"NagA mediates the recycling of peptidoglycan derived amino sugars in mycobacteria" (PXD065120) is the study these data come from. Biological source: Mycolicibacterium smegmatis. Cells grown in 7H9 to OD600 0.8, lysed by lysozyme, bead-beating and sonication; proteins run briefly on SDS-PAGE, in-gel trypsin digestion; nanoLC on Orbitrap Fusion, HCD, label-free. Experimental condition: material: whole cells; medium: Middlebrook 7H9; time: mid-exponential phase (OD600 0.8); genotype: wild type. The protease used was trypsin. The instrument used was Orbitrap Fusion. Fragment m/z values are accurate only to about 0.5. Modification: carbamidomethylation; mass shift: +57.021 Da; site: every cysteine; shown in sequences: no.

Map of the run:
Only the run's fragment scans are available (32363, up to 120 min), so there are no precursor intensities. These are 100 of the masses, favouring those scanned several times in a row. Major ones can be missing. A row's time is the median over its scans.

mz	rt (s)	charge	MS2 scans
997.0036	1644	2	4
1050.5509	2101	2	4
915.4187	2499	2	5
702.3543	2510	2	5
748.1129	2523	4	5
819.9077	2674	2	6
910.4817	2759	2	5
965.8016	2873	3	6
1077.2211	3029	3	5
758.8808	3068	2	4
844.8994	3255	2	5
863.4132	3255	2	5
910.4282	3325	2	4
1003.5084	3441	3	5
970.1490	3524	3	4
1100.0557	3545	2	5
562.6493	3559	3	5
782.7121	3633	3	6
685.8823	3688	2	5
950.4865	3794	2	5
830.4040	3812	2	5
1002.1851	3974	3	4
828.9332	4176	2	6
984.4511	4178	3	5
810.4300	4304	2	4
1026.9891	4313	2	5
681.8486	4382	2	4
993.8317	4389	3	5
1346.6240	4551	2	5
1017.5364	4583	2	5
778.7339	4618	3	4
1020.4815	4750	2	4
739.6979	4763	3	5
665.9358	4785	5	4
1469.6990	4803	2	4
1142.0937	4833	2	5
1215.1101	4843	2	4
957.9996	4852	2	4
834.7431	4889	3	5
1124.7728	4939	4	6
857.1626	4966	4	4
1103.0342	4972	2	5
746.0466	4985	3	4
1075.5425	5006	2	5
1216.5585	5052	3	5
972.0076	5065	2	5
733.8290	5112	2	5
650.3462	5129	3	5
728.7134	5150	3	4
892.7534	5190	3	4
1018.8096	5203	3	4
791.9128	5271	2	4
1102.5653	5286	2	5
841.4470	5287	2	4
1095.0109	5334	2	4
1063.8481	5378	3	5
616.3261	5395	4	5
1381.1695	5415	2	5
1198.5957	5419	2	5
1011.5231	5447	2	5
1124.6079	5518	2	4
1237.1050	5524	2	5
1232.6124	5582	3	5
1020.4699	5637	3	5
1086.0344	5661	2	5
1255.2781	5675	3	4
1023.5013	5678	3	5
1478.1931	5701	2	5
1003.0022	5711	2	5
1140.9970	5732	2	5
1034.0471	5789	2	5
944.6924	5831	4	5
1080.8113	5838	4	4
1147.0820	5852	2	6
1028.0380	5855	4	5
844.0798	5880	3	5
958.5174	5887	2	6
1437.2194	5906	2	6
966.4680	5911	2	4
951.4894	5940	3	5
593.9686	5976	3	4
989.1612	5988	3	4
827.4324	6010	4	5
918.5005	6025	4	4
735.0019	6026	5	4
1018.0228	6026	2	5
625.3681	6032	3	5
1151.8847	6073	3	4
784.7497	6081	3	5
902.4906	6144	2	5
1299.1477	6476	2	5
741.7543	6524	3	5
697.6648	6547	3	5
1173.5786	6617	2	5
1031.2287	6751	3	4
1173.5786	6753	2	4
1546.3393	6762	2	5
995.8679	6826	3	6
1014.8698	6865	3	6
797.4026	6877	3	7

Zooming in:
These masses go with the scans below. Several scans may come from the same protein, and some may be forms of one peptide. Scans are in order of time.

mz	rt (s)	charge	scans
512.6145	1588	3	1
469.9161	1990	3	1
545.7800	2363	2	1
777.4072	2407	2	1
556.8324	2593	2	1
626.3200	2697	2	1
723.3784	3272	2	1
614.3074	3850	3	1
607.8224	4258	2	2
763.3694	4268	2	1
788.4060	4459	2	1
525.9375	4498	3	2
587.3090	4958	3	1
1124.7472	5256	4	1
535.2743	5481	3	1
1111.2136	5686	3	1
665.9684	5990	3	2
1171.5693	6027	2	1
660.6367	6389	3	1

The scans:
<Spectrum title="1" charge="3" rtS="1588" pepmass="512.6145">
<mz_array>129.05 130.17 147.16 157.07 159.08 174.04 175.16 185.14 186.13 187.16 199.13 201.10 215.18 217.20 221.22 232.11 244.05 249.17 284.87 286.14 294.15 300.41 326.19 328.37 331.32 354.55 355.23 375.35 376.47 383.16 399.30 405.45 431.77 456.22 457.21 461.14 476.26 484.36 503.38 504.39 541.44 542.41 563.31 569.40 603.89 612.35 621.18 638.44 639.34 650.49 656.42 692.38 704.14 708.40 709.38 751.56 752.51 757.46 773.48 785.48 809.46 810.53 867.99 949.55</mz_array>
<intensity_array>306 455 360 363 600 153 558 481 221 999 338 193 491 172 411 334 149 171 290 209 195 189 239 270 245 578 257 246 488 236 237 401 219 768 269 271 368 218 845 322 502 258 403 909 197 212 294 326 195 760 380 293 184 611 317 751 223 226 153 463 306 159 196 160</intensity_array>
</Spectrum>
Best candidate: RQGGGISETFTVRK (prob. 99%)
Annotation: 147.16: y1; 376.47: y6²⁺; 399.30: b4; 431.77: y7-H2O²⁺; 456.22: b5; 457.21: b5 iso1; 484.36: y8²⁺; 503.38: y4; 504.39: y4 iso1; 569.40: b6 or y10²⁺; 650.49: y5; 656.42: b7; 751.56: y6; 752.51: y6 iso1; 785.48: b8; 949.55: y8-H2O

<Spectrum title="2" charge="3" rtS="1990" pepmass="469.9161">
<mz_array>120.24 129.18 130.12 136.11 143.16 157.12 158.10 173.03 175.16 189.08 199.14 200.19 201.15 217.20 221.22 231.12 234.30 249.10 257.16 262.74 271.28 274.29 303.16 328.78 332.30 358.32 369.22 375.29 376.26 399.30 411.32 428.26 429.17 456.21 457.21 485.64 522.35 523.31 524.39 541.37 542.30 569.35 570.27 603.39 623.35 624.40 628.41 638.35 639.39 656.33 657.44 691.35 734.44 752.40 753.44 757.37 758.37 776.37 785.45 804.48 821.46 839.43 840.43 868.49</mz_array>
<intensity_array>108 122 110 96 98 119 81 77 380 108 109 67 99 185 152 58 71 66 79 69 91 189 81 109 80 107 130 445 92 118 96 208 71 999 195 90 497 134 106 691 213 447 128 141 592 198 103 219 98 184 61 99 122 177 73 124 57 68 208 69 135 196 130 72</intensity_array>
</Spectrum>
Against scan 1, the neutral mass is about 128.10 Da lighter. Shared peaks include scan 1's b4, b5, b7 and b8. Shifted by that mass: scan 1's y4 to 375.29 (y3 here), y5 to 522.35 (y4 here), y6 to 623.35 (y5 here).
Best candidate: RQGGGISETFTVR (prob. 99%)
Annotation: 120.24: imm. F; 129.18: a1; 143.16: b2²⁺; 157.12: y1-H2O; 175.16: y1; 274.29: y2; 328.78: b7²⁺; 375.29: y3; 376.26: y3 iso1; 399.30: b4; 428.26: a5; 456.21: b5; 457.21: b5 iso1; 522.35: y4; 523.31: y4 iso1; 569.35: b6; 570.27: b6 iso1; 623.35: y5; 624.40: y5 iso1; 638.35: b7-H2O; 639.39: b7-H2O iso1; 656.33: b7; 657.44: b7 iso1; 734.44: y6-H2O; 752.40: y6; 753.44: y6 iso1; 785.45: b8; 821.46: y7-H2O; 839.43: y7; 840.43: y7 iso1; 868.49: b9-H2O

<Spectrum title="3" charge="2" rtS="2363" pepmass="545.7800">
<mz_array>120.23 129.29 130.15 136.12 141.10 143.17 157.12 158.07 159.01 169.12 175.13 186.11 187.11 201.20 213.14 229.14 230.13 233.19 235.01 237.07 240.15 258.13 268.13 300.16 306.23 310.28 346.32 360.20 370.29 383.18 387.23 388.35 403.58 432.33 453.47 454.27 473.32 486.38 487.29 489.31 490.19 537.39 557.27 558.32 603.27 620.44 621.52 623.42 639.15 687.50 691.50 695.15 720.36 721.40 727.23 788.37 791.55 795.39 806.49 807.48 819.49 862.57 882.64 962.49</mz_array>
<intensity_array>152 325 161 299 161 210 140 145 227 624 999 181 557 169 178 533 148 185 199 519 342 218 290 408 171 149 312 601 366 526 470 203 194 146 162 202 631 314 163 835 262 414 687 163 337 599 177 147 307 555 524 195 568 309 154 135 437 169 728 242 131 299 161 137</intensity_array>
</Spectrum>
Best candidate: LDAAYAVPDR (prob. 99%)
Annotation: 136.12: imm. Y; 157.12: y1-H2O; 158.07: y1-NH3; 175.13: y1; 201.20: a2; 229.14: b2; 300.16: b3; 387.23: y3; 486.38: y4; 489.31: y9²⁺; 557.27: y5; 558.32: y5 iso1; 720.36: y6; 721.40: y6 iso1; 791.55: y7; 862.57: y8

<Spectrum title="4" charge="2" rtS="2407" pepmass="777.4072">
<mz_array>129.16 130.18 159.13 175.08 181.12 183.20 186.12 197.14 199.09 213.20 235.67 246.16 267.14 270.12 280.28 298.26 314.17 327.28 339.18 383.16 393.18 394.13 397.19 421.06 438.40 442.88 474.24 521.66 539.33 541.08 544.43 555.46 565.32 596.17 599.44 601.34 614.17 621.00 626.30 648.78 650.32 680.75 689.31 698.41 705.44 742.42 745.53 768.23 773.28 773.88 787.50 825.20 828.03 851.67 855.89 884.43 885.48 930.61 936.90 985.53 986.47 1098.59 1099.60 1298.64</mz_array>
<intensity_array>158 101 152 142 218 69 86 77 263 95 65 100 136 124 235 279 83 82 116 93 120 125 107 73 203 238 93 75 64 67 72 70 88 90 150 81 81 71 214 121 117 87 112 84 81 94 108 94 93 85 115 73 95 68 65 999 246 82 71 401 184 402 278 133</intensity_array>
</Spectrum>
Best candidate: SAPTVLTPHAGEFAR (prob. 99%)
Annotation: 159.13: b2; 175.08: y1; 246.16: y2; 339.18: b4-H2O; 393.18: y3; 394.13: y7²⁺; 442.88: y8²⁺; 599.44: y11²⁺; 650.32: y6; 698.41: y13²⁺; 787.50: y7; 884.43: y8; 885.48: y8 iso1; 985.53: y9; 986.47: y9 iso1; 1098.59: y10; 1099.60: y10 iso1; 1298.64: y12

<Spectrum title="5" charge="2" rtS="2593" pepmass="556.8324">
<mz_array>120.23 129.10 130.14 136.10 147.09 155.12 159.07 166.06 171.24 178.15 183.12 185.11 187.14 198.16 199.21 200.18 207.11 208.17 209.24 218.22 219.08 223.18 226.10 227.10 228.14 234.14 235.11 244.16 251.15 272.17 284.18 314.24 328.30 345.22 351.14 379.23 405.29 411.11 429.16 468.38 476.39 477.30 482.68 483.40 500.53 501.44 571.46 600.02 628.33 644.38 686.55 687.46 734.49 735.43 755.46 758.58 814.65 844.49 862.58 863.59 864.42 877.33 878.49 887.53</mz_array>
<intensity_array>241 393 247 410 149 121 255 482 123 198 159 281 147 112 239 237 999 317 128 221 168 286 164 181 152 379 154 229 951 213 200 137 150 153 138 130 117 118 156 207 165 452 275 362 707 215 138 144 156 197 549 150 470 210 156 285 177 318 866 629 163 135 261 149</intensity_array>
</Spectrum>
Best candidate: LHQYLIGLR (prob. 99%)
Annotation: 136.10: imm. Y; 223.18: a2; 251.15: b2; 328.30: y3-NH3 or b5²⁺; 345.22: y3; 351.14: a3; 379.23: b3; 500.53: y8²⁺; 571.46: y5; 734.49: y6; 735.43: y6 iso1; 862.58: y7

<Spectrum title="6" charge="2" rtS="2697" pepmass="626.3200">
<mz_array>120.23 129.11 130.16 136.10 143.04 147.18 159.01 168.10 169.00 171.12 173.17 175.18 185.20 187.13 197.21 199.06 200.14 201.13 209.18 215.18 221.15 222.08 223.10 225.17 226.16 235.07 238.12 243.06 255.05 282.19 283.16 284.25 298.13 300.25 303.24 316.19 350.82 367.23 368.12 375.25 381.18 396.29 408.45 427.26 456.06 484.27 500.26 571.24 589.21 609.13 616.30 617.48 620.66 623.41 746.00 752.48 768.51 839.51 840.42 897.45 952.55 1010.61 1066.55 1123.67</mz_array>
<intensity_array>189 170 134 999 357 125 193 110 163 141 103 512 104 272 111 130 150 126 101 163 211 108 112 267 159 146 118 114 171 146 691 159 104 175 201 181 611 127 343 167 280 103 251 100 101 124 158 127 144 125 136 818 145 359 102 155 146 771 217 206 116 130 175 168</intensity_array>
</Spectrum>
Against scan 2, the neutral mass is about 156.10 Da lighter. Shared peaks include scan 2's y1, y3, y5, y6 and y7. Moved by the same mass: that scan's b4 to 243.06 (b3 here), b5 to 300.25 (b4 here), b7 to 500.26 (b6 here).
Best candidate: QGGGISETFTVR (prob. 99%)
Annotation: 120.23: imm. F; 168.10: b2-H2O; 175.18: y1; 215.18: a3; 225.17: b3-H2O; 243.06: b3; 282.19: b4-H2O; 283.16: b4-NH3; 300.25: b4; 375.25: y3; 396.29: b5-NH3; 500.26: b6; 617.48: precursor-H2O²⁺; 623.41: y5; 752.48: y6; 839.51: y7; 840.42: y7 iso1; 952.55: y8; 1066.55: y10; 1123.67: y11

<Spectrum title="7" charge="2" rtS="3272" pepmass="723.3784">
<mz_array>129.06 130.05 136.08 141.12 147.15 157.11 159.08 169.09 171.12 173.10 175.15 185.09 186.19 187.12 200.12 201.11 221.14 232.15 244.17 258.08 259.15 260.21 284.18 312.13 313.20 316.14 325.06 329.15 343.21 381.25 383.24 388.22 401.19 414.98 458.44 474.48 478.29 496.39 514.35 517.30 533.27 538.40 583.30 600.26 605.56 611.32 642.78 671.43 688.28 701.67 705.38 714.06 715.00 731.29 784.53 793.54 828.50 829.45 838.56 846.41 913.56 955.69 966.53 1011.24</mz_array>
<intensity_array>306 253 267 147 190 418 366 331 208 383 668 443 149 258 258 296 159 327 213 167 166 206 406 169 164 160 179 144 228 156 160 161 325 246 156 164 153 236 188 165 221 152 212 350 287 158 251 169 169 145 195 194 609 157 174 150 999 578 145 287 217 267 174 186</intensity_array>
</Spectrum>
Best candidate: RGTGIDAIEWATR (prob. 90%)
Annotation: 129.06: a1; 157.11: y1-H2O; 159.08: imm. W; 175.15: y1; 329.15: y3-H2O; 388.22: y6²⁺; 533.27: y4; 583.30: b6-NH3; 600.26: b6; 671.43: b7; 784.53: b8; 846.41: y7; 913.56: b9

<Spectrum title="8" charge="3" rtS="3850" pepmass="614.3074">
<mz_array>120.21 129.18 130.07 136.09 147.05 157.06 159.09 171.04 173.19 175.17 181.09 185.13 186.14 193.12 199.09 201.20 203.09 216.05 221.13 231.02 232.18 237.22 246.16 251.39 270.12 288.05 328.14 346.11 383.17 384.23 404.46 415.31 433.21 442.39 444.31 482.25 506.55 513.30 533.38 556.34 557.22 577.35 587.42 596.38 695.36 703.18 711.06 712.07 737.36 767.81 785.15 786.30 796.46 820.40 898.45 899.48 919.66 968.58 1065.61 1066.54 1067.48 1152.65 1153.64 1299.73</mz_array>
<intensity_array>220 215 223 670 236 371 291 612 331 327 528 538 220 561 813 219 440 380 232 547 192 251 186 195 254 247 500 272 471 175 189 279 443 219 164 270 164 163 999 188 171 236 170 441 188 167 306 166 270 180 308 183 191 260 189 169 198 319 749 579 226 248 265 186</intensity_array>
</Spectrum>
Best candidate: DDIPTFSPGDTVNVHVK (prob. 99%)
Annotation: 120.21: imm. F; 129.18: y1-H2O; 130.07: y1-NH3; 147.05: y1; 203.09: a2; 221.13: b4²⁺; 231.02: b2; 246.16: y2; 383.17: y3; 384.23: y3 iso1; 482.25: y4; 533.38: y10²⁺; 596.38: y5; 695.36: y6; 796.46: y7; 968.58: y9; 1065.61: y10; 1066.54: y10 iso1; 1152.65: y11; 1299.73: y12

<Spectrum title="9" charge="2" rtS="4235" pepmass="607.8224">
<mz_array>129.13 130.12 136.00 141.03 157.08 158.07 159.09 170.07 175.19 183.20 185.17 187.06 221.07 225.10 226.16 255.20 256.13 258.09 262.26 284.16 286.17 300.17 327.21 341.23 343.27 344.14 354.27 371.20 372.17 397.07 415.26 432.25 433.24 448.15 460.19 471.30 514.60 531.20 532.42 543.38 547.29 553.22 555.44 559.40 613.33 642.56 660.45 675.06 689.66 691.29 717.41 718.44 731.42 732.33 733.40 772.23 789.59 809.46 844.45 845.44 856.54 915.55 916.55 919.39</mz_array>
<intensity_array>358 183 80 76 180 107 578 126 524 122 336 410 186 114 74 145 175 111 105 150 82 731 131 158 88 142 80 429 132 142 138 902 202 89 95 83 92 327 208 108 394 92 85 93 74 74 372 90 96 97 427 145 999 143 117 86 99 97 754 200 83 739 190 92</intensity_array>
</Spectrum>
Best candidate: DALALALDQER (prob. 99%)
Annotation: 157.08: y1-H2O; 159.09: a2; 175.19: y1; 187.06: b2; 286.17: y2-H2O; 300.17: b3; 343.27: a4; 354.27: b4-NH3; 371.20: b4; 372.17: b4 iso1; 415.26: y3-NH3; 432.25: y3; 433.24: y3 iso1; 547.29: y4; 555.44: b6; 660.45: y5; 731.42: y6; 732.33: y6 iso1; 844.45: y7; 845.44: y7 iso1; 915.55: y8; 916.55: y8 iso1

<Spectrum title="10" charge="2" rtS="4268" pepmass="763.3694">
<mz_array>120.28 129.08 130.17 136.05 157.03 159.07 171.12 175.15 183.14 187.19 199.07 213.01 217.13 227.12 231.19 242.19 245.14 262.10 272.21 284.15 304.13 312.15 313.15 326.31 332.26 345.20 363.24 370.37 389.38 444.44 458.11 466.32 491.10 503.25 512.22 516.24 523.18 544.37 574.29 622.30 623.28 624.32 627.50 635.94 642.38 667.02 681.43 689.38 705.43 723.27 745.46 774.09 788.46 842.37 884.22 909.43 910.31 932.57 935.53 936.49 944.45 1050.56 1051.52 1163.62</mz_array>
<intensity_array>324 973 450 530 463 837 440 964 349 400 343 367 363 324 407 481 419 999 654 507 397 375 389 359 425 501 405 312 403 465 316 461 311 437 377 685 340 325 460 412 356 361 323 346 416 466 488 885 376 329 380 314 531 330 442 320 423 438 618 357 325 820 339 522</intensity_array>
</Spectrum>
Best candidate: M(+15.99)NTLDFVDQASLR (prob. 99%)
Annotation: 175.15: y1; 262.10: b2; 345.20: y6²⁺ or b3-H2O; 363.24: b3; 574.29: y5; 689.38: y6; 788.46: y7; 935.53: y8; 936.49: y8 iso1; 1050.56: y9; 1051.52: y9 iso1; 1163.62: y10

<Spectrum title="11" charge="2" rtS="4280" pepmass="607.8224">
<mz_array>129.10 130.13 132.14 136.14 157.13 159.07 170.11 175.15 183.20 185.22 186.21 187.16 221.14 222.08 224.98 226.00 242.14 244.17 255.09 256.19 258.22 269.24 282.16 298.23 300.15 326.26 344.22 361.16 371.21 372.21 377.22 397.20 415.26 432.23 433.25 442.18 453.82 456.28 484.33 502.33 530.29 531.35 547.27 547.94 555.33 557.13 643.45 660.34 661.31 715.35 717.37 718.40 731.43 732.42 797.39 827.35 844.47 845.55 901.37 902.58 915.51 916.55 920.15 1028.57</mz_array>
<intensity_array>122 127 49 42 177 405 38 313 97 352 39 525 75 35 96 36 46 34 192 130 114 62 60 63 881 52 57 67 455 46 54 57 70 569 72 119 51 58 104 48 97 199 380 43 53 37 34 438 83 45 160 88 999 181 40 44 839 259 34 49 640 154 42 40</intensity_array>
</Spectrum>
The same precursor as scan 9. The peaks in common include scan 9's b6, y1, y3, y4, y5, y6, y7 and y8.
Best candidate: DALALALDQER (prob. 99%)
Annotation: 157.13: y1-H2O; 159.07: a2; 170.11: b2-NH3; 175.15: y1; 187.16: b2; 282.16: b3-H2O; 300.15: b3; 371.21: b4; 372.21: b4 iso1; 415.26: y3-NH3; 432.23: y3; 433.25: y3 iso1; 456.28: a5; 484.33: b5; 530.29: y4-NH3; 547.27: y4; 555.33: b6; 660.34: y5; 661.31: y5 iso1; 731.43: y6; 732.42: y6 iso1; 827.35: y7-NH3; 844.47: y7; 845.55: y7 iso1; 915.51: y8; 916.55: y8 iso1; 1028.57: y9

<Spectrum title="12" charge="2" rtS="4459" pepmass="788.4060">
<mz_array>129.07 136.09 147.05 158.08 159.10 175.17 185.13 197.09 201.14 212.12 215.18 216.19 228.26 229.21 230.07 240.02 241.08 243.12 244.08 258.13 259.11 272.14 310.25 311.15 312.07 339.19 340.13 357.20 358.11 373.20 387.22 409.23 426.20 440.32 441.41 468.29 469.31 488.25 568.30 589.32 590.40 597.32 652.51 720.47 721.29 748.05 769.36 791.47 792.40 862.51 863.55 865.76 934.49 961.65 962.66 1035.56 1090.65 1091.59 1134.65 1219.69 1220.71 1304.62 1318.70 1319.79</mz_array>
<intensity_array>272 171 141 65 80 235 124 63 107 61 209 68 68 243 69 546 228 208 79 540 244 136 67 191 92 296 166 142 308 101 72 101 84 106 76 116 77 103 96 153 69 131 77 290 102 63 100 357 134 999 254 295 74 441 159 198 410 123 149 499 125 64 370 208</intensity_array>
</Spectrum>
Best candidate: EQVEEVAAMTTLVR (prob. 99%)
Annotation: 158.08: y1-NH3; 175.17: y1; 240.02: b2-H2O; 258.13: b2; 339.19: b3-H2O; 357.20: b3; 387.22: y3; 468.29: b4-H2O; 488.25: y4; 589.32: y5; 590.40: y5 iso1; 597.32: b5-H2O; 720.47: y6; 721.29: y6 iso1; 791.47: y7; 792.40: y7 iso1; 862.51: y8; 863.55: y8 iso1; 961.65: y9; 962.66: y9 iso1; 1090.65: y10; 1091.59: y10 iso1; 1219.69: y11; 1220.71: y11 iso1; 1318.70: y12; 1319.79: y12 iso1

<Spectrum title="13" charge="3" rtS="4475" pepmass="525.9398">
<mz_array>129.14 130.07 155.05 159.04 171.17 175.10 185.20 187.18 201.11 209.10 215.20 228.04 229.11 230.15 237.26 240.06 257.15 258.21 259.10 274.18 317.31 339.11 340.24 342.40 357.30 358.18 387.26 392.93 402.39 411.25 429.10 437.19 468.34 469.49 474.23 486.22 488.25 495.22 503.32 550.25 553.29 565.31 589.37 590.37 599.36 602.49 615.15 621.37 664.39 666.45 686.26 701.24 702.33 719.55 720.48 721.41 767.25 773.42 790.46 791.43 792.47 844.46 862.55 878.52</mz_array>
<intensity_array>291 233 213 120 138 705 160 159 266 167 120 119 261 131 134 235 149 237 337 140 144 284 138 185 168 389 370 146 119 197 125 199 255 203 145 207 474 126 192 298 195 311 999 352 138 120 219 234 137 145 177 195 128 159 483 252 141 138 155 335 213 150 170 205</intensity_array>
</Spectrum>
Same neutral mass as scan 12, at another charge and at about the same time. Recurring here: scan 12's y1, y3, y4, y5, y6, y7 and y8.
Best candidate: EQVEEVAAMTTLVR (prob. 99%)
Annotation: 175.10: y1; 240.06: b2-H2O; 257.15: y2-NH3; 274.18: y2; 339.11: b3-H2O; 387.26: y3; 486.22: b4; 488.25: y4; 589.37: y5; 590.37: y5 iso1; 720.48: y6; 721.41: y6 iso1; 791.43: y7; 792.47: y7 iso1; 862.55: y8

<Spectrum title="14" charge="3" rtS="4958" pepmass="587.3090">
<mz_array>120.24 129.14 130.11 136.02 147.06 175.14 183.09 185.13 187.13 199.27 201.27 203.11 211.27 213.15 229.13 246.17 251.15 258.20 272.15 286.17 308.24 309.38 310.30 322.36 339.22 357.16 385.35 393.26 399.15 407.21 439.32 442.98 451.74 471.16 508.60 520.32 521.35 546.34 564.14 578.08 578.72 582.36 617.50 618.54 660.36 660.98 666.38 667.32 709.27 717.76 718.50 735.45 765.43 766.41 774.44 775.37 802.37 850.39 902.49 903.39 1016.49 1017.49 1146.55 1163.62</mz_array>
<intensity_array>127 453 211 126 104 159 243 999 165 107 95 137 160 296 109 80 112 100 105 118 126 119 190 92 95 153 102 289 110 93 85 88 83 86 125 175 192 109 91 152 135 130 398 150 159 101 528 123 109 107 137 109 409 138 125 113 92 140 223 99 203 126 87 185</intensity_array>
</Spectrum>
Best candidate: VLLDGVFNHVGTDFAR (prob. 99%)
Annotation: 120.24: imm. F; 175.14: y1; 185.13: a2; 213.15: b2; 229.13: y2-NH3; 246.17: y2; 308.24: b3-H2O; 393.26: y3; 451.74: y8²⁺; 582.36: y10²⁺; 660.36: y12²⁺; 666.38: y6; 667.32: y6 iso1; 765.43: y7; 766.41: y7 iso1; 774.44: y14²⁺; 902.49: y8; 903.39: y8 iso1; 1016.49: y9; 1017.49: y9 iso1; 1146.55: y10-NH3; 1163.62: y10

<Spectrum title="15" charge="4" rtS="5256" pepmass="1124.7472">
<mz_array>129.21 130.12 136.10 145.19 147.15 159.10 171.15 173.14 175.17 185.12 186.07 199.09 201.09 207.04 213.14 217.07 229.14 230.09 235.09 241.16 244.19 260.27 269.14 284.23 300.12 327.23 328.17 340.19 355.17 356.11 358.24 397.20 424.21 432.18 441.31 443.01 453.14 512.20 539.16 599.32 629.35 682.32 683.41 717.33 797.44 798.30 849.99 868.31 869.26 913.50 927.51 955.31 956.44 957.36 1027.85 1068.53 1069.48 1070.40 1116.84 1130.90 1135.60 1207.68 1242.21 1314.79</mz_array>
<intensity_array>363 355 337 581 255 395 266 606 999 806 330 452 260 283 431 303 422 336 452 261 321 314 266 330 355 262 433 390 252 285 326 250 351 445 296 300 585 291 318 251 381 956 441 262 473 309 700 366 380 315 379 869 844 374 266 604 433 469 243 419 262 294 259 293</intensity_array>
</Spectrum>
Best candidate: no confident match

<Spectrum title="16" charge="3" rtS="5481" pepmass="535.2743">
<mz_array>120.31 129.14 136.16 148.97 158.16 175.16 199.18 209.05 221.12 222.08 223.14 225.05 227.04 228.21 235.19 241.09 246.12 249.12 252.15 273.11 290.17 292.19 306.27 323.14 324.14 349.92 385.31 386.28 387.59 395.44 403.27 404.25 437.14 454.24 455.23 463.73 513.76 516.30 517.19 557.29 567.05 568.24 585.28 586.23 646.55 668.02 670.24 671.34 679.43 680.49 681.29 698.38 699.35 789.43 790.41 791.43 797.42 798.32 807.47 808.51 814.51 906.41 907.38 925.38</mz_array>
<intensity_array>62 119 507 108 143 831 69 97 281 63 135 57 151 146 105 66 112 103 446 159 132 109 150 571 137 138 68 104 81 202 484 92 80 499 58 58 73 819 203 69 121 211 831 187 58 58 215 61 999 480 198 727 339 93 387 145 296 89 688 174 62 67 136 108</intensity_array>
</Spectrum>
Best candidate: NHAMMLVQYLLDR (prob. 99%)
Annotation: 136.16: imm. Y; 158.16: y1-NH3; 175.16: y1; 235.19: b2-NH3; 252.15: b2; 273.11: y2-NH3; 290.17: y2; 323.14: b3; 349.92: b6²⁺; 385.31: y3-H2O; 386.28: y3-NH3; 395.44: y6-H2O²⁺; 403.27: y3; 454.24: b4; 455.23: b4 iso1; 516.30: y4; 517.19: y4 iso1; 557.29: a5; 567.05: y9-H2O²⁺; 568.24: b5-NH3; 585.28: b5; 586.23: b5 iso1; 668.02: y11-H2O²⁺; 679.43: y5; 680.49: y5 iso1; 698.38: b6; 699.35: b6 iso1; 789.43: y6-H2O; 797.42: b7; 798.32: b7 iso1; 807.47: y6; 808.51: y6 iso1; 906.41: y7; 925.38: b8

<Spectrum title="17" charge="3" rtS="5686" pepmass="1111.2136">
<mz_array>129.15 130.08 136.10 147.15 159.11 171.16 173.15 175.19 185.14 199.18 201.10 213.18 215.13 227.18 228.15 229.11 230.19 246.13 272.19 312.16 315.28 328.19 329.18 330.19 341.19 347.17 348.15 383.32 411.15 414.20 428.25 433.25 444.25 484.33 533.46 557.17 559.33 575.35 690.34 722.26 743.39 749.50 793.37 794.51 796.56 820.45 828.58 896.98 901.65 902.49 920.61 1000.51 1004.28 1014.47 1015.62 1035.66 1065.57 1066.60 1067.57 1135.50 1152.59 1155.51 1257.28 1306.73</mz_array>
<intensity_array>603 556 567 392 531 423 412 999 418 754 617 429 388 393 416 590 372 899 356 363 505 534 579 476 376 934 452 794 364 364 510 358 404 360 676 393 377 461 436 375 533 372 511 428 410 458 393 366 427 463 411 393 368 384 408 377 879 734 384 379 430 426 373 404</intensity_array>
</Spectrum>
Relative to scan 8, the neutral mass is about 1490.72 Da heavier. Shared peaks include scan 8's y1, y3, y7, y10 and y11.
Best candidate: MNTLDFVDQASLRDDIPTFSPGDTVNVHVK (prob. 90%)
Annotation: 129.15: y1-H2O; 147.15: y1; 228.15: b2-H2O or y2-H2O; 246.13: b2 or y2; 329.18: b3-H2O; 347.17: b3; 383.32: y3; 575.35: b5; 722.26: b6; 796.56: y7; 1065.57: y10; 1066.60: y10 iso1; 1135.50: b10; 1152.59: y11

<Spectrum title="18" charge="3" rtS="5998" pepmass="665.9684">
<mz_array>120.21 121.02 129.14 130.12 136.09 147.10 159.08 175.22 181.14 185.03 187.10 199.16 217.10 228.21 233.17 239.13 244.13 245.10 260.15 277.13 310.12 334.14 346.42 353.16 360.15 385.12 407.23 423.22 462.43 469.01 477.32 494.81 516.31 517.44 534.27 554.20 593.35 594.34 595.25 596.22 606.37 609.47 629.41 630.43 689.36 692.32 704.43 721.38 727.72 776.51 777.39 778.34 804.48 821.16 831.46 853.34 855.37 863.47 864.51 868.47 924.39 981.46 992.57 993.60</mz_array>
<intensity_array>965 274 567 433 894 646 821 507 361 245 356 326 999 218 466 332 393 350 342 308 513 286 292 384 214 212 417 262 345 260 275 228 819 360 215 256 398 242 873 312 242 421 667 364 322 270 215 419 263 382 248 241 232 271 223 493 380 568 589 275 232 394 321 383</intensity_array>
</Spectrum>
Best candidate: DEGDHLGEQFM(+15.99)QWFLK (prob. 99%)
Annotation: 120.21: imm. F; 129.14: y1-H2O; 147.10: y1; 159.08: imm. W; 217.10: a2; 260.15: y2; 334.14: b6²⁺; 407.23: y3; 554.20: b5; 593.35: y4; 704.43: y5-NH3; 721.38: y5; 853.34: b8; 868.47: y6; 981.46: b9

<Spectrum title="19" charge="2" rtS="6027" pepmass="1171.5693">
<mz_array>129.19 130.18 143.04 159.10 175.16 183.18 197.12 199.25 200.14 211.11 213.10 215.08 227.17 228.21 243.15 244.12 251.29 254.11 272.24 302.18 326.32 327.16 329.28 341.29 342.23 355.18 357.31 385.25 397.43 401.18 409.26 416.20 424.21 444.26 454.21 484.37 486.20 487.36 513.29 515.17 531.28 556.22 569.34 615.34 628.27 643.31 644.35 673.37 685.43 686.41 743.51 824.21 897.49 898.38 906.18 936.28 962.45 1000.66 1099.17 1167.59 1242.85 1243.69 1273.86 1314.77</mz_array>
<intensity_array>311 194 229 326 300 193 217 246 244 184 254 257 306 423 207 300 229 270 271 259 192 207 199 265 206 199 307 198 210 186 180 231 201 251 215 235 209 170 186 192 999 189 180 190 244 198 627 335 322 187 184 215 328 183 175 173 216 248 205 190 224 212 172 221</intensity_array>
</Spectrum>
Best candidate: AVWSALNDGNFHELDWALQR (prob. 99%)
Annotation: 143.04: a2; 159.10: imm. W; 175.16: y1; 329.28: a3; 357.31: b3; 416.20: y3 or a4; 444.26: b4; 515.17: b5; 628.27: b6; 673.37: y5; 743.51: y12²⁺; 897.49: b9-NH3; 898.38: b9-NH3 iso1; 1167.59: y9; 1314.77: y10

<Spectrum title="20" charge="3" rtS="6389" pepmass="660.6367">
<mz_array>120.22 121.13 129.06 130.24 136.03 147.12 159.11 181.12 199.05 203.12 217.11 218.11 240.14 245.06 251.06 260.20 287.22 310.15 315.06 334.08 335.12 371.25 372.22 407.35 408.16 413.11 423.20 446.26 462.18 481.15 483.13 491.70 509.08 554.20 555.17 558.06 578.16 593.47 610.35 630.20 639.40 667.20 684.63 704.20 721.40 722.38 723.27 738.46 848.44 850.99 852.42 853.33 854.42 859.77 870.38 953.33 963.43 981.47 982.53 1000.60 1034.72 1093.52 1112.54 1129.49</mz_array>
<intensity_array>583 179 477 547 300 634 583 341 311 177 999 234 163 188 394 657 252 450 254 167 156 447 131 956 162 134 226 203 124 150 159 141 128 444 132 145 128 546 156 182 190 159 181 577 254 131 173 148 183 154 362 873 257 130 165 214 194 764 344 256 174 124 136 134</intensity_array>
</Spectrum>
Against scan 18, this peptide measures about 16.00 Da lighter. The peaks in common include scan 18's b5, b6²⁺, b8, y1, y2, y3, y4 and y5. Moved by the same mass: scan 18's y6 to 852.42.
Best candidate: DEGDHLGEQFMQWFLK (prob. 99%)
Annotation: 120.22: imm. F; 129.06: y1-H2O; 147.12: y1; 159.11: imm. W; 217.11: a2; 245.06: b2; 260.20: y2; 334.08: b6²⁺; 407.35: y3; 408.16: y3 iso1; 491.70: b9²⁺; 554.20: b5; 555.17: b5 iso1; 593.47: y4; 630.20: b11²⁺; 667.20: b6; 721.40: y5; 722.38: y5 iso1; 852.42: y6; 853.33: b8; 854.42: b8 iso1; 963.43: b9-H2O; 981.47: b9 or y7-H2O

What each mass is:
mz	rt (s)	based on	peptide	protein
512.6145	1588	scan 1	RQGGGISETFTVRK	rplS
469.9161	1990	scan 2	RQGGGISETFTVR	rplS
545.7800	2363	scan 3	LDAAYAVPDR	Alpha-amylase 3 (A0QY91)
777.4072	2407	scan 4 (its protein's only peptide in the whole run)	SAPTVLTPHAGEFAR	nnrE (rests on one peptide)
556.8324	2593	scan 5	LHQYLIGLR	Alpha-amylase 3 (A0QY91)
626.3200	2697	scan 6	QGGGISETFTVR	rplS
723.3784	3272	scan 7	RGTGIDAIEWATR	hisF
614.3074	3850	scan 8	DDIPTFSPGDTVNVHVK	rplS
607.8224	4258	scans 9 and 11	DALALALDQER	bfrB
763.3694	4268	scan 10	M(+15.99)NTLDFVDQASLR	rplS
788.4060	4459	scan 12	EQVEEVAAMTTLVR	bfrB
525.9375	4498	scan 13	EQVEEVAAMTTLVR	bfrB
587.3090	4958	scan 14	VLLDGVFNHVGTDFAR	Alpha-amylase 3 (A0QY91)
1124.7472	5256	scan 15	unknown	-
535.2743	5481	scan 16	NHAMMLVQYLLDR	bfrB
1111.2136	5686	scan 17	MNTLDFVDQASLRDDIPTFSPGDTVNVHVK	rplS
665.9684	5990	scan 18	DEGDHLGEQFM(+15.99)QWFLK	bfrB
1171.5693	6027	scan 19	AVWSALNDGNFHELDWALQR	Alpha-amylase 3 (A0QY91)
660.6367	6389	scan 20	DEGDHLGEQFMQWFLK	bfrB

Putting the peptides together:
- Scans 1, 2, 6, 8, 10 and 17: 6 peptides of Large ribosomal subunit protein bL19 (rplS, A0QV42). These scans cover residues 1-30 and 49-62 of its 113 residues.
- Scans 3, 5, 14 and 19: 4 peptides of Alpha-amylase 3 (MSMEG_3576, A0QY91). These scans cover residues 100-115, 177-186, 233-252 and 342-350 of its 435 residues.
- Scans 9, 11, 12, 13, 16, 18 and 20: 4 peptides of Ferritin BfrB (bfrB, A0R647). These scans cover residues 57-69, 90-100 and 115-144 of its 181 residues.